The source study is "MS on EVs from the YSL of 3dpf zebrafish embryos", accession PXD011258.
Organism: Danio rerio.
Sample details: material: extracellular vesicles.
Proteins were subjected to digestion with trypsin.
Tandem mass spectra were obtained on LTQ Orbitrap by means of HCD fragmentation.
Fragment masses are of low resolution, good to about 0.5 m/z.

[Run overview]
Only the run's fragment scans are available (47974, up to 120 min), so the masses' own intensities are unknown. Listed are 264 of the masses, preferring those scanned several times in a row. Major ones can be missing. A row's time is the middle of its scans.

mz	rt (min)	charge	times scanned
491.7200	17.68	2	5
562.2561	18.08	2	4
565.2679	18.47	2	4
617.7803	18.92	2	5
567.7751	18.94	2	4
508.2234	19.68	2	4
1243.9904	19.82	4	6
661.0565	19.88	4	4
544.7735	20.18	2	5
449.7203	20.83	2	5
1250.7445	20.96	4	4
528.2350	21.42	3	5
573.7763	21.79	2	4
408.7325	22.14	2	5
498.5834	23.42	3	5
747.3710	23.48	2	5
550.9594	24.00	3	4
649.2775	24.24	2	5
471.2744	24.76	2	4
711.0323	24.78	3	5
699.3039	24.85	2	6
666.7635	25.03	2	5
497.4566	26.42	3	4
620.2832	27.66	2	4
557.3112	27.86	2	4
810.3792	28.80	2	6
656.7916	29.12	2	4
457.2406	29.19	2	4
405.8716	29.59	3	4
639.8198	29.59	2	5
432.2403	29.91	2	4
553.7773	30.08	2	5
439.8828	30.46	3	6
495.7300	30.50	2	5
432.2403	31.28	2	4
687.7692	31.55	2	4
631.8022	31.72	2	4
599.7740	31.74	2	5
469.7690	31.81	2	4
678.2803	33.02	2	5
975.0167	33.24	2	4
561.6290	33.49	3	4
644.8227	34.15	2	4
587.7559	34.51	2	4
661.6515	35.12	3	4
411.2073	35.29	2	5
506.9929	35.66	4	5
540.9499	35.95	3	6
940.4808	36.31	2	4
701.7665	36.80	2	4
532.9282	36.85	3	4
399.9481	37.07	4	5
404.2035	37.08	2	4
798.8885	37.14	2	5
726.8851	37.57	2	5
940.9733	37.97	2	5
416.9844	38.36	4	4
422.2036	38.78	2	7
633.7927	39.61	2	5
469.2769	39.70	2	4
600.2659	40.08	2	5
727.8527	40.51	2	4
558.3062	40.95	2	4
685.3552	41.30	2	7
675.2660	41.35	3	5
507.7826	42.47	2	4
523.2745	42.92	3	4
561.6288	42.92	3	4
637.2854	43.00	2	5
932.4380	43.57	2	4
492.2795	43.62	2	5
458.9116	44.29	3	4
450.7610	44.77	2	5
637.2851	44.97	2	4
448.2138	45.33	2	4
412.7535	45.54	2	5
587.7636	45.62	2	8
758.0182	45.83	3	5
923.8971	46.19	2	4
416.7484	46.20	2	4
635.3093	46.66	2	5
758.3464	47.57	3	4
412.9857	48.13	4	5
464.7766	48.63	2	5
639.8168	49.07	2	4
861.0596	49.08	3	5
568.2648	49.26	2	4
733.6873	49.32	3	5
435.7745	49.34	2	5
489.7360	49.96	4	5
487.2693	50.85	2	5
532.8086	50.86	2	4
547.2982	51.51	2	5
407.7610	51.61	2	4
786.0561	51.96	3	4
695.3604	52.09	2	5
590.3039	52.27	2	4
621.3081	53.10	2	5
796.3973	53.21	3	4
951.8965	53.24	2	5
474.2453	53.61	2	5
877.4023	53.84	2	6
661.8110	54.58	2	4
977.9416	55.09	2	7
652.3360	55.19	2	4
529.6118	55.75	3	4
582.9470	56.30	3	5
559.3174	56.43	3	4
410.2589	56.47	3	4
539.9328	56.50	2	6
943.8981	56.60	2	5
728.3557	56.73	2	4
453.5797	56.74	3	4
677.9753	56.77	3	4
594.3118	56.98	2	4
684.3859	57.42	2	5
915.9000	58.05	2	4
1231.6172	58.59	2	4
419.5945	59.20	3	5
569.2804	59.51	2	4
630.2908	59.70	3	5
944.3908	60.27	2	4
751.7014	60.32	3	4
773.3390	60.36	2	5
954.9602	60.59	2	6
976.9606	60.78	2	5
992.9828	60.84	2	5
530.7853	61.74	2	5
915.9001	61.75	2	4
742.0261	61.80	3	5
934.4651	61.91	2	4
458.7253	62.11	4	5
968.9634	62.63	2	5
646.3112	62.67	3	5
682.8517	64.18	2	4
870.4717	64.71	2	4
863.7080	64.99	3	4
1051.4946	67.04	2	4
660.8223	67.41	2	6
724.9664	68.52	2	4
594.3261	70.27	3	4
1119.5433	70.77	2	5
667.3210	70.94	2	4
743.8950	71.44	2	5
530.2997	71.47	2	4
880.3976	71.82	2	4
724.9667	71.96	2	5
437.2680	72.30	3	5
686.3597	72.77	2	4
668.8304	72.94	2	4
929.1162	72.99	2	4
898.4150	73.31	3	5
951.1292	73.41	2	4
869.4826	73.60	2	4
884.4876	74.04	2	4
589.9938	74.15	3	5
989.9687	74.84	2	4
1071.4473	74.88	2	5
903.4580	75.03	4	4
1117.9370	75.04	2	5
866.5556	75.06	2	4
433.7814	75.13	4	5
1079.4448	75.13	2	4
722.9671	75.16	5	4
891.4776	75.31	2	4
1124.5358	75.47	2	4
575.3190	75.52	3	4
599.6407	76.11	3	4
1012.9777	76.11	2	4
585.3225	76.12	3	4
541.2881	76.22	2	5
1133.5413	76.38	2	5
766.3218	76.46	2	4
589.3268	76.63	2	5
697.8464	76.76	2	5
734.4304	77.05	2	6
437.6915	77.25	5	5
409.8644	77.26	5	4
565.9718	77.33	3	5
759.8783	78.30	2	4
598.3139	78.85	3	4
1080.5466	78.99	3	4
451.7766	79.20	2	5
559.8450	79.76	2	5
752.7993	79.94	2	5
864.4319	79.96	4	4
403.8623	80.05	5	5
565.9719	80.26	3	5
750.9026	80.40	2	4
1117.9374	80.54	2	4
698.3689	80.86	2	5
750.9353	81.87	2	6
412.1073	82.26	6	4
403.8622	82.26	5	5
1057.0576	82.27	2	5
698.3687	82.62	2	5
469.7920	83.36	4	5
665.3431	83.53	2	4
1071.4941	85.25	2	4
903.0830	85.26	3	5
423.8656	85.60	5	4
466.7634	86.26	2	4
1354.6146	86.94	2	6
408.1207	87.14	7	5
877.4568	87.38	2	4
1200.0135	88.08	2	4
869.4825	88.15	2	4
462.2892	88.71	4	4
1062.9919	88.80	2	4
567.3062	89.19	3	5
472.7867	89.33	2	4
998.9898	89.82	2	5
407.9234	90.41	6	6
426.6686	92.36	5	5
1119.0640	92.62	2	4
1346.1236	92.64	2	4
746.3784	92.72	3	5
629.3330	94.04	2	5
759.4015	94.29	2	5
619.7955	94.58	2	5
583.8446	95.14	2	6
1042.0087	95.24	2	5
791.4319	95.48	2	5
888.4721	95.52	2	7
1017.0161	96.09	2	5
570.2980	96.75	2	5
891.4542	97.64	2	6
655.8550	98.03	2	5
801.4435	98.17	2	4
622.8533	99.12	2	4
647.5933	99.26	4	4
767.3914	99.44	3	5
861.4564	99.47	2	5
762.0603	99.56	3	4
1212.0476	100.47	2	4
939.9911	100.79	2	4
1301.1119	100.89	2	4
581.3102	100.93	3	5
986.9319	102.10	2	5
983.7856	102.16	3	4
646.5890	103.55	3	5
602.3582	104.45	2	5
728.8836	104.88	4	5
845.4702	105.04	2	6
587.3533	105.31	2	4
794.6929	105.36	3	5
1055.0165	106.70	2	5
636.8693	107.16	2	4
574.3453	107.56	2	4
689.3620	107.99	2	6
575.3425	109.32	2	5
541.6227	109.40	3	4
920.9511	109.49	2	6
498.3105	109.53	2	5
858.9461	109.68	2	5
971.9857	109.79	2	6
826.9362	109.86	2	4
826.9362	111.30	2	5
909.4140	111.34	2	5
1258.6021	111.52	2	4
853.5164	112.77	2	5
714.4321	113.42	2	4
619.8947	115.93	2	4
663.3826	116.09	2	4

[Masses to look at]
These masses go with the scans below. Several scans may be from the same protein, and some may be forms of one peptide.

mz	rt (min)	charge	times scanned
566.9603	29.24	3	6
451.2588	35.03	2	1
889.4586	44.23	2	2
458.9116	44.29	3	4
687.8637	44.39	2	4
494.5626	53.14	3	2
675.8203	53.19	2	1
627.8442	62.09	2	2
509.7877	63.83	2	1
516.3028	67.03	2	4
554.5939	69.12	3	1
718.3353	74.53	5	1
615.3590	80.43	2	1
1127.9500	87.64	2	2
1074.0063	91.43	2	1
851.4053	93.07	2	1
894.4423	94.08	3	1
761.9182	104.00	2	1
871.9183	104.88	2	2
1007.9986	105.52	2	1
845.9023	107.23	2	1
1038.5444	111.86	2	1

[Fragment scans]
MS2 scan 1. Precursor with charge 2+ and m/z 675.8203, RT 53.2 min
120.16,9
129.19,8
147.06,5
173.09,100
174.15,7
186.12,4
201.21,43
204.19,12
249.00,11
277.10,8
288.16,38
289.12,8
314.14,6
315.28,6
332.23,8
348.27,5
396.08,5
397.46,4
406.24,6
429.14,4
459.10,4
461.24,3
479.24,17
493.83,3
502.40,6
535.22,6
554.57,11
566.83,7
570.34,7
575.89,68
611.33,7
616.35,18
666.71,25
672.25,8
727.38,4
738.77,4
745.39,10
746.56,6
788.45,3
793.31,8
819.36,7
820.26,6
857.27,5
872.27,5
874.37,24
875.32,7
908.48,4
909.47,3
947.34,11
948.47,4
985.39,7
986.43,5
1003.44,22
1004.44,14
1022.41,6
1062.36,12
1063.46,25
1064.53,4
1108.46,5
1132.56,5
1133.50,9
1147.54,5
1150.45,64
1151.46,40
Candidates, best first:
#1 TVFEEEHFQGK (99%)
Interpreted peaks:
120.16,9 immonium F
129.19,8 y1-18
147.06,5 y1
173.09,100 a2
174.15,7 n/a
186.12,4 y2-18
201.21,43 b2
204.19,12 y2
249.00,11 n/a
277.10,8 n/a
288.16,38 n/a
289.12,8 n/a
314.14,6 y3-18
315.28,6 y3-17
332.23,8 y3
348.27,5 b3
396.08,5 n/a
397.46,4 n/a
406.24,6 n/a
429.14,4 n/a
459.10,4 n/a
461.24,3 y4-18
479.24,17 y4
493.83,3 n/a
502.40,6 y8(2+)
535.22,6 n/a
554.57,11 n/a
566.83,7 n/a
570.34,7 n/a
575.89,68 y9(2+)
611.33,7 n/a
616.35,18 y5
666.71,25 precursor-18(2+)
672.25,8 n/a
727.38,4 y6-18
738.77,4 n/a
745.39,10 y6
746.56,6 y6 M+1
788.45,3 n/a
793.31,8 n/a
819.36,7 n/a
820.26,6 n/a
857.27,5 n/a
872.27,5 b7
874.37,24 y7
875.32,7 y7 M+1
908.48,4 n/a
909.47,3 n/a
947.34,11 n/a
948.47,4 n/a
985.39,7 y8-18
986.43,5 n/a
1003.44,22 y8
1004.44,14 y8 M+1
1022.41,6 n/a
1062.36,12 n/a
1063.46,25 n/a
1064.53,4 n/a
1108.46,5 n/a
1132.56,5 y9-18
1133.50,9 y9-17
1147.54,5 b9
1150.45,64 y9
1151.46,40 y9 M+1

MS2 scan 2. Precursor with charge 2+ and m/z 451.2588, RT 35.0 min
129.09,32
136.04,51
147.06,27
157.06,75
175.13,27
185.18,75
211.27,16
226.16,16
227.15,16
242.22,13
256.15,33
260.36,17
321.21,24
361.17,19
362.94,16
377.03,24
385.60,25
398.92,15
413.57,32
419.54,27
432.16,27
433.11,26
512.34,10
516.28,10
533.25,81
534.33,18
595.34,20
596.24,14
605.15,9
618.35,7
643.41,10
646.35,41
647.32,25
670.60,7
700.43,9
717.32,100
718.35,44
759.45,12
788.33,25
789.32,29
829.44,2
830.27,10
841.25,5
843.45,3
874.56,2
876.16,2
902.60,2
Candidates, best first:
#1 LAALTAGER (99%)
Interpreted peaks:
129.09,32 n/a
136.04,51 n/a
147.06,27 n/a
157.06,75 a2 or y1-18
175.13,27 y1
185.18,75 b2
211.27,16 n/a
226.16,16 n/a
227.15,16 n/a
242.22,13 n/a
256.15,33 b3
260.36,17 n/a
321.21,24 n/a
361.17,19 y3
362.94,16 n/a
377.03,24 n/a
385.60,25 n/a
398.92,15 n/a
413.57,32 n/a
419.54,27 n/a
432.16,27 y4
433.11,26 n/a
512.34,10 n/a
516.28,10 n/a
533.25,81 y5
534.33,18 y5 M+1
595.34,20 n/a
596.24,14 n/a
605.15,9 n/a
618.35,7 n/a
643.41,10 n/a
646.35,41 y6
647.32,25 n/a
670.60,7 n/a
700.43,9 n/a
717.32,100 y7
718.35,44 y7 M+1
759.45,12 n/a
788.33,25 y8
789.32,29 n/a
829.44,2 n/a
830.27,10 n/a
841.25,5 n/a
843.45,3 n/a
874.56,2 n/a
876.16,2 n/a
902.60,2 n/a

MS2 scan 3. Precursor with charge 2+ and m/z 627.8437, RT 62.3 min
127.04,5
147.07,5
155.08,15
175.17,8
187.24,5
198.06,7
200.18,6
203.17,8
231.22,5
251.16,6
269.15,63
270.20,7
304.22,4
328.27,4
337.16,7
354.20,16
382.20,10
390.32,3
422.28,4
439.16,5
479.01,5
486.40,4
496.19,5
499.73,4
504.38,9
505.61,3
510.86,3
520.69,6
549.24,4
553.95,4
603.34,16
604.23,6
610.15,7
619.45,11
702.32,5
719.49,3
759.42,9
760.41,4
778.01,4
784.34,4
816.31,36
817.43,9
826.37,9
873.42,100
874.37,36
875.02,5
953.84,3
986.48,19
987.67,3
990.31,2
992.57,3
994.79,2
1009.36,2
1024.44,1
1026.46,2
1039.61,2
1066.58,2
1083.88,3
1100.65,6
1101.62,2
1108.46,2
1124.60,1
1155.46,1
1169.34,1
Candidates, best first:
#1 (+26.02)-AGNLGGGVVSIER (85%)
Interpreted peaks:
127.04,5 a2
147.07,5 n/a
155.08,15 b2
175.17,8 y1
187.24,5 n/a
198.06,7 n/a
200.18,6 n/a
203.17,8 n/a
231.22,5 n/a
251.16,6 b3-18
269.15,63 b3
270.20,7 n/a
304.22,4 y2
328.27,4 n/a
337.16,7 n/a
354.20,16 a4
382.20,10 b4
390.32,3 n/a
422.28,4 b5-17
439.16,5 b5
479.01,5 n/a
486.40,4 n/a
496.19,5 b6
499.73,4 n/a
504.38,9 y4
505.61,3 n/a
510.86,3 n/a
520.69,6 n/a
549.24,4 n/a
553.95,4 n/a
603.34,16 y5
604.23,6 y5 M+1
610.15,7 n/a
619.45,11 n/a
702.32,5 y6
719.49,3 n/a
759.42,9 y7
760.41,4 y7 M+1
778.01,4 n/a
784.34,4 n/a
816.31,36 y8
817.43,9 y8 M+1
826.37,9 n/a
873.42,100 y9
874.37,36 y9 M+1
875.02,5 n/a
953.84,3 n/a
986.48,19 y10
987.67,3 y10 M+1
990.31,2 n/a
992.57,3 n/a
994.79,2 n/a
1009.36,2 n/a
1024.44,1 n/a
1026.46,2 n/a
1039.61,2 n/a
1066.58,2 n/a
1083.88,3 n/a
1100.65,6 y11
1101.62,2 y11 M+1
1108.46,2 n/a
1124.60,1 n/a
1155.46,1 n/a
1169.34,1 n/a

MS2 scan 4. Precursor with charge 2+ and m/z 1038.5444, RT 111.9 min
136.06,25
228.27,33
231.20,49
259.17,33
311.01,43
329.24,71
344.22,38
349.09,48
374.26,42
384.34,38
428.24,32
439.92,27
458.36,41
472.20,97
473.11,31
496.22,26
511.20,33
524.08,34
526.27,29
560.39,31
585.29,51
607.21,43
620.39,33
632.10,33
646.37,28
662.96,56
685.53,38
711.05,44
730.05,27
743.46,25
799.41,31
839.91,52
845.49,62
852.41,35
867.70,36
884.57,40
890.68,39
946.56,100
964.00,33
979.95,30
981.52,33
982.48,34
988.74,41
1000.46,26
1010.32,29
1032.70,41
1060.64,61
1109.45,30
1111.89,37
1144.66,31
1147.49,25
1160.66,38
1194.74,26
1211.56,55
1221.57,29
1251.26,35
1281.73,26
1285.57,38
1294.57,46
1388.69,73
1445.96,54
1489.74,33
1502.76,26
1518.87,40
Candidates, best first:
#1 VMVQTEDLTLTFLQQPGR (99%)
Interpreted peaks:
136.06,25 n/a
228.27,33 n/a
231.20,49 b2
259.17,33 n/a
311.01,43 n/a
329.24,71 y3
344.22,38 n/a
349.09,48 n/a
374.26,42 n/a
384.34,38 n/a
428.24,32 n/a
439.92,27 n/a
458.36,41 b4
472.20,97 n/a
473.11,31 n/a
496.22,26 n/a
511.20,33 n/a
524.08,34 n/a
526.27,29 n/a
560.39,31 n/a
585.29,51 y5
607.21,43 n/a
620.39,33 n/a
632.10,33 n/a
646.37,28 n/a
662.96,56 n/a
685.53,38 n/a
711.05,44 n/a
730.05,27 n/a
743.46,25 n/a
799.41,31 n/a
839.91,52 n/a
845.49,62 y7
852.41,35 n/a
867.70,36 n/a
884.57,40 n/a
890.68,39 n/a
946.56,100 y8
964.00,33 n/a
979.95,30 y17-18(2+)
981.52,33 n/a
982.48,34 n/a
988.74,41 n/a
1000.46,26 b9-17
1010.32,29 n/a
1032.70,41 n/a
1060.64,61 n/a
1109.45,30 n/a
1111.89,37 n/a
1144.66,31 n/a
1147.49,25 n/a
1160.66,38 y10
1194.74,26 n/a
1211.56,55 n/a
1221.57,29 n/a
1251.26,35 n/a
1281.73,26 n/a
1285.57,38 n/a
1294.57,46 n/a
1388.69,73 y12
1445.96,54 n/a
1489.74,33 n/a
1502.76,26 n/a
1518.87,40 n/a

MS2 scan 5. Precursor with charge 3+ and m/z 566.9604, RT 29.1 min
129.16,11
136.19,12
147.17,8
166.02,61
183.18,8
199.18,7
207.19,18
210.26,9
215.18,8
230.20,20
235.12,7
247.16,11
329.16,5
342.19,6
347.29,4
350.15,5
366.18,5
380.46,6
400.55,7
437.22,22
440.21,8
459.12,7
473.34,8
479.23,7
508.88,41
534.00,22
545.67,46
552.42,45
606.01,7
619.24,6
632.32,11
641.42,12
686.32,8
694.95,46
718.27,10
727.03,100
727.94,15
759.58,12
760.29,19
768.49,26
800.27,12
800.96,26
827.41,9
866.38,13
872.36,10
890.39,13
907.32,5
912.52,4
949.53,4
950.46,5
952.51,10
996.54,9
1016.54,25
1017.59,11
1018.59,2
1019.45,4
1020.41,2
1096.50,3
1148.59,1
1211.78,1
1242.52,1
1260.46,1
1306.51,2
Candidates, best first: unidentified

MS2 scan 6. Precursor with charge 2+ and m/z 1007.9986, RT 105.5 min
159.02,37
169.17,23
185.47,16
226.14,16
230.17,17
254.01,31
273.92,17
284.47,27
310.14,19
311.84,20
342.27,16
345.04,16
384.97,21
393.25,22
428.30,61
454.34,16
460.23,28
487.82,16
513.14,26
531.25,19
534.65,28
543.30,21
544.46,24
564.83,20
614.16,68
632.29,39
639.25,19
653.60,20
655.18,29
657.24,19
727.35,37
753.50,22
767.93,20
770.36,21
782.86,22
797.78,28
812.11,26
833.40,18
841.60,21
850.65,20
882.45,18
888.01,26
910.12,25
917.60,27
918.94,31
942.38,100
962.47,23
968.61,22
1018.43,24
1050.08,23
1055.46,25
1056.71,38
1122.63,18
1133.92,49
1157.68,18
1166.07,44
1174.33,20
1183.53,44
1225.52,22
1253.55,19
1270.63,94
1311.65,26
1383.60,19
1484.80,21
Candidates, best first:
#1 (+42.01)-AC(+57.02)ADATLSQITANIDPVGR (85%)
Interpreted peaks:
159.02,37 n/a
169.17,23 n/a
185.47,16 n/a
226.14,16 n/a
230.17,17 n/a
254.01,31 n/a
273.92,17 b2
284.47,27 n/a
310.14,19 n/a
311.84,20 n/a
342.27,16 n/a
345.04,16 b3
384.97,21 n/a
393.25,22 n/a
428.30,61 y4
454.34,16 n/a
460.23,28 b4
487.82,16 n/a
513.14,26 b5-18
531.25,19 b5
534.65,28 n/a
543.30,21 y5
544.46,24 n/a
564.83,20 n/a
614.16,68 b6-18
632.29,39 b6
639.25,19 y6-17
653.60,20 n/a
655.18,29 n/a
657.24,19 n/a
727.35,37 b7-18
753.50,22 n/a
767.93,20 n/a
770.36,21 y7
782.86,22 n/a
797.78,28 n/a
812.11,26 n/a
833.40,18 n/a
841.60,21 y8
850.65,20 n/a
882.45,18 n/a
888.01,26 n/a
910.12,25 n/a
917.60,27 n/a
918.94,31 n/a
942.38,100 y9
962.47,23 n/a
968.61,22 n/a
1018.43,24 n/a
1050.08,23 n/a
1055.46,25 y10 or b10-18
1056.71,38 n/a
1122.63,18 n/a
1133.92,49 n/a
1157.68,18 n/a
1166.07,44 n/a
1174.33,20 b11
1183.53,44 y11
1225.52,22 n/a
1253.55,19 y12-17
1270.63,94 y12
1311.65,26 n/a
1383.60,19 y13
1484.80,21 y14

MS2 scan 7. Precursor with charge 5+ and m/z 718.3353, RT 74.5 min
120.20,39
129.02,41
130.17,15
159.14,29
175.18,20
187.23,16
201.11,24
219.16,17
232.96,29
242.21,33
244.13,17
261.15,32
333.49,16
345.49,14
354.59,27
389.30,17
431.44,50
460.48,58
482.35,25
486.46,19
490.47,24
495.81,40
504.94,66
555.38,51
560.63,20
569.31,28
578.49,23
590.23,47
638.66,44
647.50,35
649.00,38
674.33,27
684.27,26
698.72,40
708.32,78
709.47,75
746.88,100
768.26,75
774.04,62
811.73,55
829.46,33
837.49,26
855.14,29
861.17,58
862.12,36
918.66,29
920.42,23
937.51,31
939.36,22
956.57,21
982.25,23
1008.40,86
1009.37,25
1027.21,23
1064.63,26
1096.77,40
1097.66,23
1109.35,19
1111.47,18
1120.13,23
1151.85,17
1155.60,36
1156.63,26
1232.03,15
Candidates, best first:
#1 ETSTEDGSSAALKHLEYVLEEISC(+57.02)YPENTDAK with an M+1 precursor (75%)
Interpreted peaks:
120.20,39 n/a
129.02,41 y1-18
130.17,15 n/a
159.14,29 n/a
175.18,20 n/a
187.23,16 n/a
201.11,24 y2-17
219.16,17 n/a
232.96,29 n/a
242.21,33 n/a
244.13,17 n/a
261.15,32 n/a
333.49,16 n/a
345.49,14 n/a
354.59,27 n/a
389.30,17 n/a
431.44,50 n/a
460.48,58 n/a
482.35,25 n/a
486.46,19 n/a
490.47,24 n/a
495.81,40 n/a
504.94,66 n/a
555.38,51 n/a
560.63,20 n/a
569.31,28 n/a
578.49,23 n/a
590.23,47 n/a
638.66,44 n/a
647.50,35 n/a
649.00,38 n/a
674.33,27 n/a
684.27,26 n/a
698.72,40 n/a
708.32,78 b14(2+)
709.47,75 n/a
746.88,100 n/a
768.26,75 n/a
774.04,62 n/a
811.73,55 n/a
829.46,33 n/a
837.49,26 n/a
855.14,29 n/a
861.17,58 n/a
862.12,36 n/a
918.66,29 n/a
920.42,23 y8-17
937.51,31 y8
939.36,22 n/a
956.57,21 y25(3+)
982.25,23 n/a
1008.40,86 n/a
1009.37,25 n/a
1027.21,23 n/a
1064.63,26 n/a
1096.77,40 n/a
1097.66,23 n/a
1109.35,19 n/a
1111.47,18 n/a
1120.13,23 n/a
1151.85,17 n/a
1155.60,36 y19(2+)
1156.63,26 n/a
1232.03,15 n/a

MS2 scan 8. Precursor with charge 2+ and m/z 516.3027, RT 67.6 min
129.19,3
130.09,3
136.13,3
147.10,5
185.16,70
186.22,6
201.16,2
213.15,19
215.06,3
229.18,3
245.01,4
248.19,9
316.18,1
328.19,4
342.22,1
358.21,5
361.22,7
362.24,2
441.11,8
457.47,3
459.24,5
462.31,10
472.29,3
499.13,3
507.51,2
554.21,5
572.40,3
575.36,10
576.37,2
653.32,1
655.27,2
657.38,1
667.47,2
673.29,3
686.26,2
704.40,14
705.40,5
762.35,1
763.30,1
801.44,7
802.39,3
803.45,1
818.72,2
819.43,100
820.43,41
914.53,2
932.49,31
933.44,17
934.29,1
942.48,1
Candidates, best first:
#1 VLDELTLTK (99%)
Interpreted peaks:
129.19,3 y1-18
130.09,3 n/a
136.13,3 n/a
147.10,5 y1
185.16,70 a2
186.22,6 n/a
201.16,2 n/a
213.15,19 b2
215.06,3 n/a
229.18,3 n/a
245.01,4 n/a
248.19,9 y2
316.18,1 n/a
328.19,4 b3
342.22,1 n/a
358.21,5 n/a
361.22,7 y3
362.24,2 y3 M+1
441.11,8 n/a
457.47,3 n/a
459.24,5 n/a
462.31,10 y4
472.29,3 n/a
499.13,3 n/a
507.51,2 n/a
554.21,5 n/a
572.40,3 n/a
575.36,10 y5
576.37,2 y5 M+1
653.32,1 b6-18
655.27,2 n/a
657.38,1 n/a
667.47,2 n/a
673.29,3 n/a
686.26,2 n/a
704.40,14 y6
705.40,5 y6 M+1
762.35,1 n/a
763.30,1 n/a
801.44,7 y7-18
802.39,3 n/a
803.45,1 n/a
818.72,2 n/a
819.43,100 y7
820.43,41 y7 M+1
914.53,2 y8-18
932.49,31 y8
933.44,17 y8 M+1
934.29,1 n/a
942.48,1 n/a

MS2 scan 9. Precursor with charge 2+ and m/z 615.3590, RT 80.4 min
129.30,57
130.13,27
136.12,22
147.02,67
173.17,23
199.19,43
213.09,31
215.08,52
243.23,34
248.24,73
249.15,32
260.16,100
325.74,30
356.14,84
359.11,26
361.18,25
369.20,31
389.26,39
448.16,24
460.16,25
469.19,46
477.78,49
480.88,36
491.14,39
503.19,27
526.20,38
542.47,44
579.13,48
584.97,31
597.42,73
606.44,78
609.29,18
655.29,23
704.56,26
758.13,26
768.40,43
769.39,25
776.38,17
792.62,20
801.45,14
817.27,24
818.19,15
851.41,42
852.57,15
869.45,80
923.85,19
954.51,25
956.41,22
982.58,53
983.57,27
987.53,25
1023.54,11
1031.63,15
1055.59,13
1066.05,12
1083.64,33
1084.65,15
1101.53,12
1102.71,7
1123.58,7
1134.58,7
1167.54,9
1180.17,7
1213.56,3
Relative to scan 8, this peptide measures about 198.11 Da heavier. Shared peaks include scan 8's y1, y2, y3 and y6. Moved by the same mass: that scan's b3 to 526.20 (b4 here).
Candidates, best first:
#1 (+42.01)-RVLDELTLTK (80%)
Interpreted peaks:
129.30,57 n/a
130.13,27 n/a
136.12,22 n/a
147.02,67 y1
173.17,23 n/a
199.19,43 b1
213.09,31 n/a
215.08,52 n/a
243.23,34 n/a
248.24,73 y2
249.15,32 n/a
260.16,100 n/a
325.74,30 n/a
356.14,84 n/a
359.11,26 n/a
361.18,25 y3
369.20,31 n/a
389.26,39 n/a
448.16,24 n/a
460.16,25 n/a
469.19,46 n/a
477.78,49 n/a
480.88,36 n/a
491.14,39 n/a
503.19,27 n/a
526.20,38 b4
542.47,44 b9(2+)
579.13,48 n/a
584.97,31 n/a
597.42,73 n/a
606.44,78 precursor-18(2+)
609.29,18 n/a
655.29,23 b5
704.56,26 y6
758.13,26 n/a
768.40,43 b6
769.39,25 b6 M+1
776.38,17 n/a
792.62,20 n/a
801.45,14 y7-18
817.27,24 n/a
818.19,15 n/a
851.41,42 n/a
852.57,15 n/a
869.45,80 b7
923.85,19 n/a
954.51,25 a8
956.41,22 n/a
982.58,53 b8
983.57,27 b8 M+1
987.53,25 n/a
1023.54,11 n/a
1031.63,15 y9
1055.59,13 a9
1066.05,12 n/a
1083.64,33 b9
1084.65,15 b9 M+1
1101.53,12 n/a
1102.71,7 n/a
1123.58,7 n/a
1134.58,7 n/a
1167.54,9 n/a
1180.17,7 n/a
1213.56,3 n/a

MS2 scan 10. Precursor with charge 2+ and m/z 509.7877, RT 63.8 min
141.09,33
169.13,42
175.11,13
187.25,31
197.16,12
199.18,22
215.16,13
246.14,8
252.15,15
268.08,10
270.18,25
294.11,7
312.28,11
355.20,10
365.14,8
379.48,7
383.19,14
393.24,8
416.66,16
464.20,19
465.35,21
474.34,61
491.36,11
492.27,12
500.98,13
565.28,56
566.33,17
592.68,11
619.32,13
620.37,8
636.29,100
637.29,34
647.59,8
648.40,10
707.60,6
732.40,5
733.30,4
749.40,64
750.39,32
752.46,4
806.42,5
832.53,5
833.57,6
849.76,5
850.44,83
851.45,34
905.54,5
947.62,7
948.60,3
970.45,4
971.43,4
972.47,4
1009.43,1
Candidates, best first:
#1 APTLATAFAR (99%)
Interpreted peaks:
141.09,33 a2
169.13,42 b2
175.11,13 y1
187.25,31 n/a
197.16,12 n/a
199.18,22 n/a
215.16,13 n/a
246.14,8 y2
252.15,15 b3-18
268.08,10 n/a
270.18,25 b3
294.11,7 n/a
312.28,11 n/a
355.20,10 a4
365.14,8 b4-18
379.48,7 n/a
383.19,14 b4
393.24,8 y3
416.66,16 y8-18(2+)
464.20,19 y4
465.35,21 y9-18(2+)
474.34,61 y9(2+)
491.36,11 n/a
492.27,12 n/a
500.98,13 precursor-18(2+)
565.28,56 y5
566.33,17 y5 M+1
592.68,11 n/a
619.32,13 y6-17
620.37,8 n/a
636.29,100 y6
637.29,34 y6 M+1
647.59,8 n/a
648.40,10 n/a
707.60,6 n/a
732.40,5 y7-17
733.30,4 n/a
749.40,64 y7
750.39,32 y7 M+1
752.46,4 n/a
806.42,5 n/a
832.53,5 y8-18
833.57,6 y8-17
849.76,5 n/a
850.44,83 y8
851.45,34 y8 M+1
905.54,5 n/a
947.62,7 y9
948.60,3 y9 M+1
970.45,4 n/a
971.43,4 n/a
972.47,4 n/a
1009.43,1 n/a

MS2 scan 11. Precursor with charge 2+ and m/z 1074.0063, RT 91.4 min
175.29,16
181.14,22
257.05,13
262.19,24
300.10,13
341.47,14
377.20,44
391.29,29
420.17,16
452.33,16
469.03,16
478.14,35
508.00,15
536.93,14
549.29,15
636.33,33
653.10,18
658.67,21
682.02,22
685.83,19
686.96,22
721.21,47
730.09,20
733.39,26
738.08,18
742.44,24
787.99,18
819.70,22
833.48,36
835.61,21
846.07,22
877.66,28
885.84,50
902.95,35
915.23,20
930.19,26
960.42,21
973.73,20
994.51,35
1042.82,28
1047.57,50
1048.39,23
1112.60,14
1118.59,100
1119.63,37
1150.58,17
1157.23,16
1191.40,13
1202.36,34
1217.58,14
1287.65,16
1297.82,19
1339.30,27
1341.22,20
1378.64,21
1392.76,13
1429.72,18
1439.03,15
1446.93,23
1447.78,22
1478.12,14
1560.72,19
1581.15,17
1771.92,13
Candidates, best first:
#1 NM(+15.99)DPLNDNVATLLNQSTDR (99%)
Interpreted peaks:
175.29,16 y1
181.14,22 n/a
257.05,13 n/a
262.19,24 b2
300.10,13 n/a
341.47,14 n/a
377.20,44 b3
391.29,29 y3
420.17,16 n/a
452.33,16 n/a
469.03,16 n/a
478.14,35 y4
508.00,15 n/a
536.93,14 n/a
549.29,15 n/a
636.33,33 n/a
653.10,18 n/a
658.67,21 n/a
682.02,22 n/a
685.83,19 n/a
686.96,22 n/a
721.21,47 n/a
730.09,20 n/a
733.39,26 n/a
738.08,18 n/a
742.44,24 n/a
787.99,18 n/a
819.70,22 n/a
833.48,36 y7
835.61,21 n/a
846.07,22 n/a
877.66,28 n/a
885.84,50 y16(2+)
902.95,35 n/a
915.23,20 n/a
930.19,26 n/a
960.42,21 n/a
973.73,20 n/a
994.51,35 n/a
1042.82,28 n/a
1047.57,50 y9
1048.39,23 y9 M+1
1112.60,14 n/a
1118.59,100 y10
1119.63,37 y10 M+1
1150.58,17 n/a
1157.23,16 n/a
1191.40,13 n/a
1202.36,34 n/a
1217.58,14 y11
1287.65,16 n/a
1297.82,19 n/a
1339.30,27 n/a
1341.22,20 n/a
1378.64,21 n/a
1392.76,13 n/a
1429.72,18 y13-17
1439.03,15 n/a
1446.93,23 y13
1447.78,22 y13 M+1
1478.12,14 n/a
1560.72,19 y14
1581.15,17 n/a
1771.92,13 n/a

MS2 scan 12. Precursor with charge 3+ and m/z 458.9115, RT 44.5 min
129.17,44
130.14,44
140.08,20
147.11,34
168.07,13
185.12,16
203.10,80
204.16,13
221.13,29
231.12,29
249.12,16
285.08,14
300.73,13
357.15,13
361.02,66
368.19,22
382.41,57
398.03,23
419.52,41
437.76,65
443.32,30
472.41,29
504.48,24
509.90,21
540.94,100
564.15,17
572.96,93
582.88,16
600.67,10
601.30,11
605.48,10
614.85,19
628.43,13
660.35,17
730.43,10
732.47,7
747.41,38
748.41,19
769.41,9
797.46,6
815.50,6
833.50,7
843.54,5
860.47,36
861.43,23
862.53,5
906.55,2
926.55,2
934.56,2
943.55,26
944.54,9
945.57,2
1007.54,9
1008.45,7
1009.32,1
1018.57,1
Candidates, best first:
#1 TEHM(+15.99)LSFRPIK (99%)
Interpreted peaks:
129.17,44 y1-18
130.14,44 n/a
140.08,20 n/a
147.11,34 y1
168.07,13 n/a
185.12,16 n/a
203.10,80 a2
204.16,13 n/a
221.13,29 y5(3+)
231.12,29 b2
249.12,16 n/a
285.08,14 n/a
300.73,13 n/a
357.15,13 y3
361.02,66 n/a
368.19,22 b3
382.41,57 y9(3+)
398.03,23 n/a
419.52,41 n/a
437.76,65 n/a
443.32,30 n/a
472.41,29 n/a
504.48,24 y8(2+)
509.90,21 b8(2+)
540.94,100 n/a
564.15,17 n/a
572.96,93 y9(2+)
582.88,16 n/a
600.67,10 n/a
601.30,11 n/a
605.48,10 n/a
614.85,19 b10(2+)
628.43,13 y10-18(2+) or b5
660.35,17 y5
730.43,10 y6-17
732.47,7 n/a
747.41,38 y6
748.41,19 y6 M+1
769.41,9 n/a
797.46,6 n/a
815.50,6 n/a
833.50,7 n/a
843.54,5 y7-17
860.47,36 y7
861.43,23 y7 M+1
862.53,5 n/a
906.55,2 n/a
926.55,2 n/a
934.56,2 n/a
943.55,26 n/a
944.54,9 n/a
945.57,2 n/a
1007.54,9 y8
1008.45,7 y8 M+1
1009.32,1 n/a
1018.57,1 b8

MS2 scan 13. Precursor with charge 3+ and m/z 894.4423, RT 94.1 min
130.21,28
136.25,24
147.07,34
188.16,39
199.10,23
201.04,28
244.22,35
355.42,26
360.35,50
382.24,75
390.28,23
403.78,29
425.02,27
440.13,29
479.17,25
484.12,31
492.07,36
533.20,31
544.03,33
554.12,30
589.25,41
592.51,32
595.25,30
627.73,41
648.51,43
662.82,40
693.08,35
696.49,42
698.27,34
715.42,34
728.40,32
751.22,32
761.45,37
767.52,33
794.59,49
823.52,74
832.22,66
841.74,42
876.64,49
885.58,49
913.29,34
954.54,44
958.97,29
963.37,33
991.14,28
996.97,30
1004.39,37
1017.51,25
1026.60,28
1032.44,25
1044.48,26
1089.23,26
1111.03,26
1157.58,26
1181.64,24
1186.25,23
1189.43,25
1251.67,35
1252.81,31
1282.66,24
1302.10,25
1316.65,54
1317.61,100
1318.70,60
Candidates, best first: not identified

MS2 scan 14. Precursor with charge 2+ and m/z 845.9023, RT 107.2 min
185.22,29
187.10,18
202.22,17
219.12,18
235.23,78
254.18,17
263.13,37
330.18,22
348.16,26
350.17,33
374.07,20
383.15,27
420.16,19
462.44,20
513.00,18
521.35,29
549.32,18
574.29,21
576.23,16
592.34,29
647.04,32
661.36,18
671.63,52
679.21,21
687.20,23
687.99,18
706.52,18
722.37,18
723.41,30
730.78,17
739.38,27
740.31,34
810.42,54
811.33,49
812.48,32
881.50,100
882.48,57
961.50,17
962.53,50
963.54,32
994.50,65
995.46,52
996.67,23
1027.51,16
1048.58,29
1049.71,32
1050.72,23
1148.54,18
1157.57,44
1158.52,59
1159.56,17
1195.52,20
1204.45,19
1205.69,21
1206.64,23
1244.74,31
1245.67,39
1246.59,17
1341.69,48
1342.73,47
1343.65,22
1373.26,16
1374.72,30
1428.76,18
Candidates, best first:
#1 DFSPSYLAAFATSGEK (99%)
Interpreted peaks:
185.22,29 n/a
187.10,18 n/a
202.22,17 n/a
219.12,18 n/a
235.23,78 a2
254.18,17 n/a
263.13,37 b2
330.18,22 n/a
348.16,26 n/a
350.17,33 b3
374.07,20 n/a
383.15,27 n/a
420.16,19 y4
462.44,20 n/a
513.00,18 n/a
521.35,29 y5
549.32,18 n/a
574.29,21 y6-18
576.23,16 n/a
592.34,29 y6
647.04,32 n/a
661.36,18 n/a
671.63,52 y13(2+)
679.21,21 b6-18
687.20,23 n/a
687.99,18 n/a
706.52,18 n/a
722.37,18 y7-17
723.41,30 n/a
730.78,17 n/a
739.38,27 y7
740.31,34 n/a
810.42,54 y8 or b7
811.33,49 n/a
812.48,32 n/a
881.50,100 y9
882.48,57 y9 M+1
961.50,17 n/a
962.53,50 n/a
963.54,32 n/a
994.50,65 y10
995.46,52 y10 M+1
996.67,23 n/a
1027.51,16 n/a
1048.58,29 n/a
1049.71,32 n/a
1050.72,23 n/a
1148.54,18 n/a
1157.57,44 y11
1158.52,59 n/a
1159.56,17 n/a
1195.52,20 n/a
1204.45,19 n/a
1205.69,21 n/a
1206.64,23 n/a
1244.74,31 y12
1245.67,39 n/a
1246.59,17 n/a
1341.69,48 y13
1342.73,47 y13 M+1
1343.65,22 n/a
1373.26,16 n/a
1374.72,30 n/a
1428.76,18 y14

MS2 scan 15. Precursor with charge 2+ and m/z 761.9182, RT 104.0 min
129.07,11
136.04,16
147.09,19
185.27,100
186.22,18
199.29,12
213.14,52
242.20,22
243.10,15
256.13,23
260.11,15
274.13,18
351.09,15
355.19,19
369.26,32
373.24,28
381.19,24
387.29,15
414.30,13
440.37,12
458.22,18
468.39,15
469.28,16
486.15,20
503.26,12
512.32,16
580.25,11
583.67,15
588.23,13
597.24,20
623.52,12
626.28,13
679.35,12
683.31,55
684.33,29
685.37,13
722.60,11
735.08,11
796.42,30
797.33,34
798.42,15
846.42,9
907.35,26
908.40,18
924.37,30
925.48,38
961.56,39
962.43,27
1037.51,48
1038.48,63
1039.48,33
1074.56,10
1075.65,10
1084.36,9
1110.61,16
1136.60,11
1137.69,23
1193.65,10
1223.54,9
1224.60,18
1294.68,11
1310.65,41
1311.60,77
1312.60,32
Candidates, best first:
#1 VISSVLQLGNMSFK (99%)
Interpreted peaks:
129.07,11 y1-18
136.04,16 n/a
147.09,19 y1
185.27,100 a2
186.22,18 n/a
199.29,12 n/a
213.14,52 b2
242.20,22 n/a
243.10,15 n/a
256.13,23 n/a
260.11,15 n/a
274.13,18 n/a
351.09,15 n/a
355.19,19 n/a
369.26,32 b4-18
373.24,28 n/a
381.19,24 y3
387.29,15 b4
414.30,13 n/a
440.37,12 n/a
458.22,18 a5
468.39,15 n/a
469.28,16 n/a
486.15,20 b5
503.26,12 n/a
512.32,16 y4
580.25,11 n/a
583.67,15 n/a
588.23,13 n/a
597.24,20 n/a
623.52,12 n/a
626.28,13 y5
679.35,12 n/a
683.31,55 y6
684.33,29 y6 M+1
685.37,13 n/a
722.60,11 n/a
735.08,11 n/a
796.42,30 y7
797.33,34 n/a
798.42,15 n/a
846.42,9 n/a
907.35,26 n/a
908.40,18 n/a
924.37,30 y8
925.48,38 n/a
961.56,39 n/a
962.43,27 n/a
1037.51,48 y9
1038.48,63 n/a
1039.48,33 n/a
1074.56,10 n/a
1075.65,10 n/a
1084.36,9 n/a
1110.61,16 n/a
1136.60,11 y10
1137.69,23 n/a
1193.65,10 n/a
1223.54,9 y11
1224.60,18 n/a
1294.68,11 n/a
1310.65,41 y12
1311.60,77 n/a
1312.60,32 n/a

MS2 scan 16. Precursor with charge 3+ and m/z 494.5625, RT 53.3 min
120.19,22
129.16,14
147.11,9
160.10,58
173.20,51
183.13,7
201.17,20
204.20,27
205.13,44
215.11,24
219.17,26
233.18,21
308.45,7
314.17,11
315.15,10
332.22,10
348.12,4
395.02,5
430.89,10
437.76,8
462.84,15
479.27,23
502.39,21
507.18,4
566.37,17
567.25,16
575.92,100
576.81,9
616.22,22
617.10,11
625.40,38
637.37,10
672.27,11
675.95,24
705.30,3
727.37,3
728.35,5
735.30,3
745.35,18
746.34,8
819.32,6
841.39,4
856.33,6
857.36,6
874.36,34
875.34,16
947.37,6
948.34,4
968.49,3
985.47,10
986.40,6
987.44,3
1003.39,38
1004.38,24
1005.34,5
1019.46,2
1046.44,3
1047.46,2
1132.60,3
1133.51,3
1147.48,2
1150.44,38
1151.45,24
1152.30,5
Compared with scan 1, this peptide measures about 131.04 Da heavier. Recurring here: scan 1's y1, y2, y4, y5, y6 and y7.
Candidates, best first:
#1 MTVFEEEHFQGK (99%)
Interpreted peaks:
120.19,22 immonium F
129.16,14 y1-18
147.11,9 y1
160.10,58 n/a
173.20,51 n/a
183.13,7 n/a
201.17,20 n/a
204.20,27 y2
205.13,44 a2
215.11,24 b2-18
219.17,26 n/a
233.18,21 b2
308.45,7 n/a
314.17,11 b3-18 or y3-18
315.15,10 n/a
332.22,10 y3 or b3
348.12,4 n/a
395.02,5 n/a
430.89,10 n/a
437.76,8 y7(2+)
462.84,15 n/a
479.27,23 y4
502.39,21 y8(2+) or b8(2+)
507.18,4 n/a
566.37,17 n/a
567.25,16 n/a
575.92,100 y9(2+) or b9(2+)
576.81,9 n/a
616.22,22 y5
617.10,11 y5 M+1
625.40,38 y10(2+)
637.37,10 n/a
672.27,11 n/a
675.95,24 y11(2+)
705.30,3 n/a
727.37,3 y6-18
728.35,5 y6-17
735.30,3 n/a
745.35,18 y6
746.34,8 y6 M+1
819.32,6 n/a
841.39,4 n/a
856.33,6 y7-18
857.36,6 y7-17
874.36,34 y7
875.34,16 y7 M+1
947.37,6 n/a
948.34,4 n/a
968.49,3 n/a
985.47,10 b8-18 or y8-18
986.40,6 n/a
987.44,3 n/a
1003.39,38 y8 or b8
1004.38,24 n/a
1005.34,5 n/a
1019.46,2 n/a
1046.44,3 n/a
1047.46,2 n/a
1132.60,3 n/a
1133.51,3 y9-17
1147.48,2 n/a
1150.44,38 y9 or b9
1151.45,24 n/a
1152.30,5 n/a

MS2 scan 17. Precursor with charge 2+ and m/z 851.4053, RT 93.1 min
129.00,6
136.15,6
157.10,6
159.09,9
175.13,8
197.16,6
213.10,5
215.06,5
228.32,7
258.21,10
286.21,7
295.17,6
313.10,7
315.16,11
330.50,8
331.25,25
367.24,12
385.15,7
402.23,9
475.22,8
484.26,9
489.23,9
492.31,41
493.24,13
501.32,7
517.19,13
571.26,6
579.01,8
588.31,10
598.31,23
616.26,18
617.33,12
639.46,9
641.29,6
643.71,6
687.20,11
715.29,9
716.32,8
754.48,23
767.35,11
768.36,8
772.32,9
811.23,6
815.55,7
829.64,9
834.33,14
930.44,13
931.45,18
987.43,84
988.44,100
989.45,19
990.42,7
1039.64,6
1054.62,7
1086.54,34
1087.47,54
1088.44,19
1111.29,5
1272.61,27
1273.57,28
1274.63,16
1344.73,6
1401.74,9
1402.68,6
Candidates, best first:
#1 VN(+0.98)SGAWVGYQFPGYR (90%)
Interpreted peaks:
129.00,6 n/a
136.15,6 immonium Y
157.10,6 y1-18
159.09,9 immonium W
175.13,8 y1
197.16,6 b2-18
213.10,5 n/a
215.06,5 b2
228.32,7 n/a
258.21,10 n/a
286.21,7 n/a
295.17,6 n/a
313.10,7 n/a
315.16,11 n/a
330.50,8 n/a
331.25,25 a4
367.24,12 n/a
385.15,7 n/a
402.23,9 a5
475.22,8 y4-17
484.26,9 n/a
489.23,9 n/a
492.31,41 y4
493.24,13 y4 M+1
501.32,7 n/a
517.19,13 n/a
571.26,6 n/a
579.01,8 n/a
588.31,10 a6
598.31,23 b6-18
616.26,18 b6
617.33,12 n/a
639.46,9 y5
641.29,6 n/a
643.71,6 n/a
687.20,11 n/a
715.29,9 b7
716.32,8 n/a
754.48,23 n/a
767.35,11 y6
768.36,8 n/a
772.32,9 b8
811.23,6 n/a
815.55,7 n/a
829.64,9 n/a
834.33,14 n/a
930.44,13 y7
931.45,18 n/a
987.43,84 y8
988.44,100 n/a
989.45,19 n/a
990.42,7 n/a
1039.64,6 n/a
1054.62,7 n/a
1086.54,34 y9
1087.47,54 n/a
1088.44,19 n/a
1111.29,5 n/a
1272.61,27 y10
1273.57,28 n/a
1274.63,16 n/a
1344.73,6 n/a
1401.74,9 n/a
1402.68,6 n/a

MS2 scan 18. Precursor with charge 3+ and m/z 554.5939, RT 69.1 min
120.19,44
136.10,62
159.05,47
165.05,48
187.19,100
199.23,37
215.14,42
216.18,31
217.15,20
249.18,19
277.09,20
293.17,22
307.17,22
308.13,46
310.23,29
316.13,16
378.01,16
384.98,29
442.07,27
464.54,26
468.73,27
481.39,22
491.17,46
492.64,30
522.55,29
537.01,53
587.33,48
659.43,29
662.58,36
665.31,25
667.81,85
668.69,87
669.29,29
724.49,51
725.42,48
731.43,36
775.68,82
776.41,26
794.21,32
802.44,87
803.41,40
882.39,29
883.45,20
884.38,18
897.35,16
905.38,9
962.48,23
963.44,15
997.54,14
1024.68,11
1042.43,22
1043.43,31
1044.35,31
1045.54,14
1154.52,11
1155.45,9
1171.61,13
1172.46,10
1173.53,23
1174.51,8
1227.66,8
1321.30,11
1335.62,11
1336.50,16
Candidates, best first:
#1 ITLYEC(+57.02)EDFMGRK (99%)
Interpreted peaks:
120.19,44 immonium F
136.10,62 immonium Y
159.05,47 n/a
165.05,48 n/a
187.19,100 a2
199.23,37 n/a
215.14,42 b2
216.18,31 n/a
217.15,20 n/a
249.18,19 n/a
277.09,20 n/a
293.17,22 n/a
307.17,22 n/a
308.13,46 n/a
310.23,29 b3-18
316.13,16 n/a
378.01,16 n/a
384.98,29 n/a
442.07,27 y7(2+)
464.54,26 n/a
468.73,27 n/a
481.39,22 n/a
491.17,46 y4 or b4
492.64,30 n/a
522.55,29 n/a
537.01,53 n/a
587.33,48 n/a
659.43,29 n/a
662.58,36 n/a
665.31,25 n/a
667.81,85 y10(2+)
668.69,87 n/a
669.29,29 n/a
724.49,51 y11(2+)
725.42,48 n/a
731.43,36 n/a
775.68,82 n/a
776.41,26 n/a
794.21,32 n/a
802.44,87 n/a
803.41,40 n/a
882.39,29 y7
883.45,20 y7 M+1
884.38,18 n/a
897.35,16 n/a
905.38,9 n/a
962.48,23 n/a
963.44,15 n/a
997.54,14 n/a
1024.68,11 n/a
1042.43,22 y8
1043.43,31 n/a
1044.35,31 n/a
1045.54,14 n/a
1154.52,11 n/a
1155.45,9 n/a
1171.61,13 b9 or y9
1172.46,10 n/a
1173.53,23 n/a
1174.51,8 n/a
1227.66,8 n/a
1321.30,11 n/a
1335.62,11 n/a
1336.50,16 n/a

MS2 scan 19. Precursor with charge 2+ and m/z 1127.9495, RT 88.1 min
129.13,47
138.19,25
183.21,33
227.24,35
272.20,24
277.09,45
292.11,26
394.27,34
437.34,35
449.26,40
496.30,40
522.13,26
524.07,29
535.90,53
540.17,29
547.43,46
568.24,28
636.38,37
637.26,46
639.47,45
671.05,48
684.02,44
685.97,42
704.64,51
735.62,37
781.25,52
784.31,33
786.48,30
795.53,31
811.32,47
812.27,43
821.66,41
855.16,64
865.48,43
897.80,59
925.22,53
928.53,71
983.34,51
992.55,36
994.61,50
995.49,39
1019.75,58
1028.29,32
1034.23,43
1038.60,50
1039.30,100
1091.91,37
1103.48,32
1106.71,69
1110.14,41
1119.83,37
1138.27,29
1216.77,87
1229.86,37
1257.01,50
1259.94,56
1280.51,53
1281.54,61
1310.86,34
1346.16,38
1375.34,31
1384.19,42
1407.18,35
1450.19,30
Candidates, best first:
#1 FEMC(+57.02)EDYPSIQAM(+15.99)GWC(+57.02)SK (90%)
Interpreted peaks:
129.13,47 n/a
138.19,25 n/a
183.21,33 n/a
227.24,35 n/a
272.20,24 n/a
277.09,45 b2
292.11,26 n/a
394.27,34 n/a
437.34,35 n/a
449.26,40 n/a
496.30,40 n/a
522.13,26 n/a
524.07,29 n/a
535.90,53 n/a
540.17,29 a4
547.43,46 n/a
568.24,28 b4
636.38,37 n/a
637.26,46 y5
639.47,45 n/a
671.05,48 n/a
684.02,44 n/a
685.97,42 n/a
704.64,51 n/a
735.62,37 n/a
781.25,52 n/a
784.31,33 y6
786.48,30 n/a
795.53,31 n/a
811.32,47 n/a
812.27,43 n/a
821.66,41 n/a
855.16,64 y7
865.48,43 n/a
897.80,59 n/a
925.22,53 n/a
928.53,71 n/a
983.34,51 y8
992.55,36 n/a
994.61,50 n/a
995.49,39 n/a
1019.75,58 n/a
1028.29,32 n/a
1034.23,43 n/a
1038.60,50 n/a
1039.30,100 n/a
1091.91,37 n/a
1103.48,32 n/a
1106.71,69 n/a
1110.14,41 n/a
1119.83,37 n/a
1138.27,29 n/a
1216.77,87 n/a
1229.86,37 n/a
1257.01,50 n/a
1259.94,56 n/a
1280.51,53 y11
1281.54,61 n/a
1310.86,34 n/a
1346.16,38 n/a
1375.34,31 n/a
1384.19,42 n/a
1407.18,35 n/a
1450.19,30 n/a

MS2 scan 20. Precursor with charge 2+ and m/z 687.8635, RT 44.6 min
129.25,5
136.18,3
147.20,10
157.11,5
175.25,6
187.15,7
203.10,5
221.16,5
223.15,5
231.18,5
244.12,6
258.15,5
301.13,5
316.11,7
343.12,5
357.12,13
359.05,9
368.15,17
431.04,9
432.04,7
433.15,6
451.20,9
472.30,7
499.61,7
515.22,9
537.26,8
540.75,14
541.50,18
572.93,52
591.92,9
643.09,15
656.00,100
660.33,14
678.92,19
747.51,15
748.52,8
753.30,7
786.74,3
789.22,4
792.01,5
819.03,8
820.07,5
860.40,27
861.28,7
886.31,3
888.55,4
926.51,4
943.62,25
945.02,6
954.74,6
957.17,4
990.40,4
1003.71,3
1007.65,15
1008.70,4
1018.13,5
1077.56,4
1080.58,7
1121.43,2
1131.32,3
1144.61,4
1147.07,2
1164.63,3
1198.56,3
The same neutral mass as scan 12, in a different charge state and at about the same time. Recurring here: scan 12's b3, y1, y3, y5, y6, y7, y8 and y9(2+).
Candidates, best first:
#1 TEHM(+15.99)LSFRPIK (99%)
Interpreted peaks:
129.25,5 y1-18
136.18,3 n/a
147.20,10 y1
157.11,5 n/a
175.25,6 n/a
187.15,7 n/a
203.10,5 a2
221.16,5 n/a
223.15,5 n/a
231.18,5 b2
244.12,6 n/a
258.15,5 n/a
301.13,5 n/a
316.11,7 n/a
343.12,5 n/a
357.12,13 y3
359.05,9 n/a
368.15,17 b3
431.04,9 y7(2+)
432.04,7 n/a
433.15,6 n/a
451.20,9 n/a
472.30,7 n/a
499.61,7 n/a
515.22,9 b4
537.26,8 n/a
540.75,14 n/a
541.50,18 n/a
572.93,52 y9(2+)
591.92,9 n/a
643.09,15 n/a
656.00,100 n/a
660.33,14 y5
678.92,19 precursor-18(2+)
747.51,15 y6
748.52,8 y6 M+1
753.30,7 n/a
786.74,3 n/a
789.22,4 n/a
792.01,5 n/a
819.03,8 n/a
820.07,5 n/a
860.40,27 y7
861.28,7 y7 M+1
886.31,3 n/a
888.55,4 n/a
926.51,4 n/a
943.62,25 n/a
945.02,6 n/a
954.74,6 n/a
957.17,4 n/a
990.40,4 n/a
1003.71,3 n/a
1007.65,15 y8
1008.70,4 y8 M+1
1018.13,5 n/a
1077.56,4 n/a
1080.58,7 n/a
1121.43,2 n/a
1131.32,3 n/a
1144.61,4 y9
1147.07,2 n/a
1164.63,3 n/a
1198.56,3 n/a

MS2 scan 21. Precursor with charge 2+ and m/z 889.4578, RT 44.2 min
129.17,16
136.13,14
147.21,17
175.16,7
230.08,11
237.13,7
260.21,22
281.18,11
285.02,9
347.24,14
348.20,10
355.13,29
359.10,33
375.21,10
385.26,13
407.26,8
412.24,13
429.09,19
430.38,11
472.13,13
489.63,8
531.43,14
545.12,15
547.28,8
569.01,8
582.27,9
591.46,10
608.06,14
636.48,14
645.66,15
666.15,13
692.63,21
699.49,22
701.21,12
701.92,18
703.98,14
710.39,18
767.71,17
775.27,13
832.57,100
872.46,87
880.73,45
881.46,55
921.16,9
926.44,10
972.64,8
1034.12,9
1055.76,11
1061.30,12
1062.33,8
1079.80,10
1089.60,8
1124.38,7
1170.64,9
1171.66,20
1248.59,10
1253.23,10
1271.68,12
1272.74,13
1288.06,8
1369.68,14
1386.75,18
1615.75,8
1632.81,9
Candidates, best first:
#1 GATYNTDNKNPATAVLK (99%)
Interpreted peaks:
129.17,16 b2 or y1-18
136.13,14 immonium Y
147.21,17 y1
175.16,7 n/a
230.08,11 b3
237.13,7 n/a
260.21,22 y2
281.18,11 n/a
285.02,9 n/a
347.24,14 n/a
348.20,10 n/a
355.13,29 n/a
359.10,33 n/a
375.21,10 b4-18
385.26,13 n/a
407.26,8 y8(2+)
412.24,13 n/a
429.09,19 n/a
430.38,11 y4
472.13,13 n/a
489.63,8 n/a
531.43,14 y5
545.12,15 n/a
547.28,8 n/a
569.01,8 n/a
582.27,9 n/a
591.46,10 n/a
608.06,14 n/a
636.48,14 y12(2+)
645.66,15 n/a
666.15,13 n/a
692.63,21 n/a
699.49,22 y7
701.21,12 n/a
701.92,18 n/a
703.98,14 n/a
710.39,18 b14(2+)
767.71,17 n/a
775.27,13 n/a
832.57,100 n/a
872.46,87 n/a
880.73,45 precursor-18(2+)
881.46,55 n/a
921.16,9 n/a
926.44,10 n/a
972.64,8 n/a
1034.12,9 n/a
1055.76,11 y10
1061.30,12 n/a
1062.33,8 n/a
1079.80,10 n/a
1089.60,8 n/a
1124.38,7 n/a
1170.64,9 y11
1171.66,20 n/a
1248.59,10 n/a
1253.23,10 n/a
1271.68,12 y12
1272.74,13 n/a
1288.06,8 n/a
1369.68,14 n/a
1386.75,18 n/a
1615.75,8 n/a
1632.81,9 y15-17

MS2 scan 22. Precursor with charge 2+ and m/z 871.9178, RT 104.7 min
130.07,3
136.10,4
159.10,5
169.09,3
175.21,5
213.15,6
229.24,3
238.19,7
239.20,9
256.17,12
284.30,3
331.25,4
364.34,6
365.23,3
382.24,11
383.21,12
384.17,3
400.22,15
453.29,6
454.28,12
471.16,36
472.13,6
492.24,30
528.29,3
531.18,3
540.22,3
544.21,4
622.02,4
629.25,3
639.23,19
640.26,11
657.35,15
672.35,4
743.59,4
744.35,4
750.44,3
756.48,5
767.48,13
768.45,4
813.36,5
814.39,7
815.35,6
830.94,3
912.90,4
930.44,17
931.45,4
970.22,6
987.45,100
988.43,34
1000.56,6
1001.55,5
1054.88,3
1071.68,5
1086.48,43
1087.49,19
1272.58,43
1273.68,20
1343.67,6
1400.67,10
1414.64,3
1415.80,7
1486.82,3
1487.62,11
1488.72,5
Relative to scan 17, the neutral mass is about 41.03 Da heavier. Shared peaks include scan 17's y1, y4, y6, y7, y8, y9 and y10. Shifted by that mass: scan 17's b2 to 256.17, b6 to 657.35, b7 to 756.48, b8 to 813.36.
Candidates, best first:
#1 (+42.01)-VNSGAWVGYQFPGYR (65%)
Interpreted peaks:
130.07,3 n/a
136.10,4 immonium Y
159.10,5 immonium W
169.09,3 n/a
175.21,5 y1
213.15,6 n/a
229.24,3 n/a
238.19,7 b2-18
239.20,9 b2-17
256.17,12 b2
284.30,3 n/a
331.25,4 n/a
364.34,6 n/a
365.23,3 n/a
382.24,11 b4-18
383.21,12 b4-17
384.17,3 b4-17 M+1
400.22,15 b4
453.29,6 b5-18
454.28,12 b5-17
471.16,36 b5
472.13,6 b5 M+1
492.24,30 y4
528.29,3 n/a
531.18,3 n/a
540.22,3 n/a
544.21,4 n/a
622.02,4 n/a
629.25,3 a6
639.23,19 b6-18 or y5
640.26,11 n/a
657.35,15 b6
672.35,4 y11(2+)
743.59,4 n/a
744.35,4 y13(2+)
750.44,3 y6-17
756.48,5 b7
767.48,13 y6
768.45,4 y6 M+1
813.36,5 b8
814.39,7 n/a
815.35,6 n/a
830.94,3 n/a
912.90,4 n/a
930.44,17 y7
931.45,4 y7 M+1
970.22,6 n/a
987.45,100 y8
988.43,34 y8 M+1
1000.56,6 n/a
1001.55,5 n/a
1054.88,3 n/a
1071.68,5 n/a
1086.48,43 y9
1087.49,19 n/a
1272.58,43 y10
1273.68,20 y10 M+1
1343.67,6 y11
1400.67,10 y12
1414.64,3 n/a
1415.80,7 n/a
1486.82,3 n/a
1487.62,11 y13
1488.72,5 y13 M+1

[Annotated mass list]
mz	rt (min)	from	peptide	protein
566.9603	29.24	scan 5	no label	-
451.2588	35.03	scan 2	LAALTAGER	Carnitine O-palmitoyltransferase 1, liver isoform (A0AC58ISI1)
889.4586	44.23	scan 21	GATYNTDNKNPATAVLK	cd81a
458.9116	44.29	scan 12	TEHM(+15.99)LSFRPIK	cryba2b
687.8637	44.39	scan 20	TEHM(+15.99)LSFRPIK	cryba2b
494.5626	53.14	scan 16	MTVFEEEHFQGK	cryba2b
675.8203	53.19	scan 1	TVFEEEHFQGK	cryba2b
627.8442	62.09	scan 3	(+26.02)-AGNLGGGVVSIER	rpl22
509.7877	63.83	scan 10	APTLATAFAR	slc43a2b
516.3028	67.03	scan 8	VLDELTLTK	KRT10 of Homo sapiens (or a close relative), a contaminant
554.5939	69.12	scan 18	ITLYEC(+57.02)EDFMGRK	cryba2b
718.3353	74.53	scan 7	ETSTEDGSSAALKHLEYVLEEISC(+57.02)YPENTDAK with an M+1 precursor (uncertain)	-
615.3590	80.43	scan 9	(+42.01)-RVLDELTLTK (uncertain)	KRT10 of Homo sapiens (or a close relative), a contaminant, if the peptide is right
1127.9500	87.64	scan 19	FEMC(+57.02)EDYPSIQAM(+15.99)GWC(+57.02)SK	cryba2b
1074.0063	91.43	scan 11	NM(+15.99)DPLNDNVATLLNQSTDR	myh9b
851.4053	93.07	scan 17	VN(+0.98)SGAWVGYQFPGYR	cryba2b
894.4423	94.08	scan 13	no label	-
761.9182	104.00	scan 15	VISSVLQLGNMSFK	myh9b
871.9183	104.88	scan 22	(+42.01)-VNSGAWVGYQFPGYR (uncertain)	cryba2b, if the peptide is right
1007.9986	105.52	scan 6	(+42.01)-AC(+57.02)ADATLSQITANIDPVGR	gnb1
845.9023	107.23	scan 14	DFSPSYLAAFATSGEK	emc1
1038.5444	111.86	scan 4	VMVQTEDLTLTFLQQPGR	emc1

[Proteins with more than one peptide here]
- Scans 1, 12, 16, 17, 18, 19 and 20: 6 peptides of Beta-crystallin A2 (cryba2b, Q45FX9). These scans cover residues 15-26, 89-99, 108-138 and 145-159 of its 197 residues. Scan 22 may belong here too.
- Scans 4 and 14: 2 peptides of ER membrane protein complex subunit 1 (emc1, A0A8M9PDY1). These scans cover residues 317-332 and 394-411 of its 964 residues.
- Scans 11 and 15: 2 peptides of Myosin-9 isoform X1 (myh9b, A0AC58J082). These scans cover residues 347-360 and 593-611 of its 1960 residues.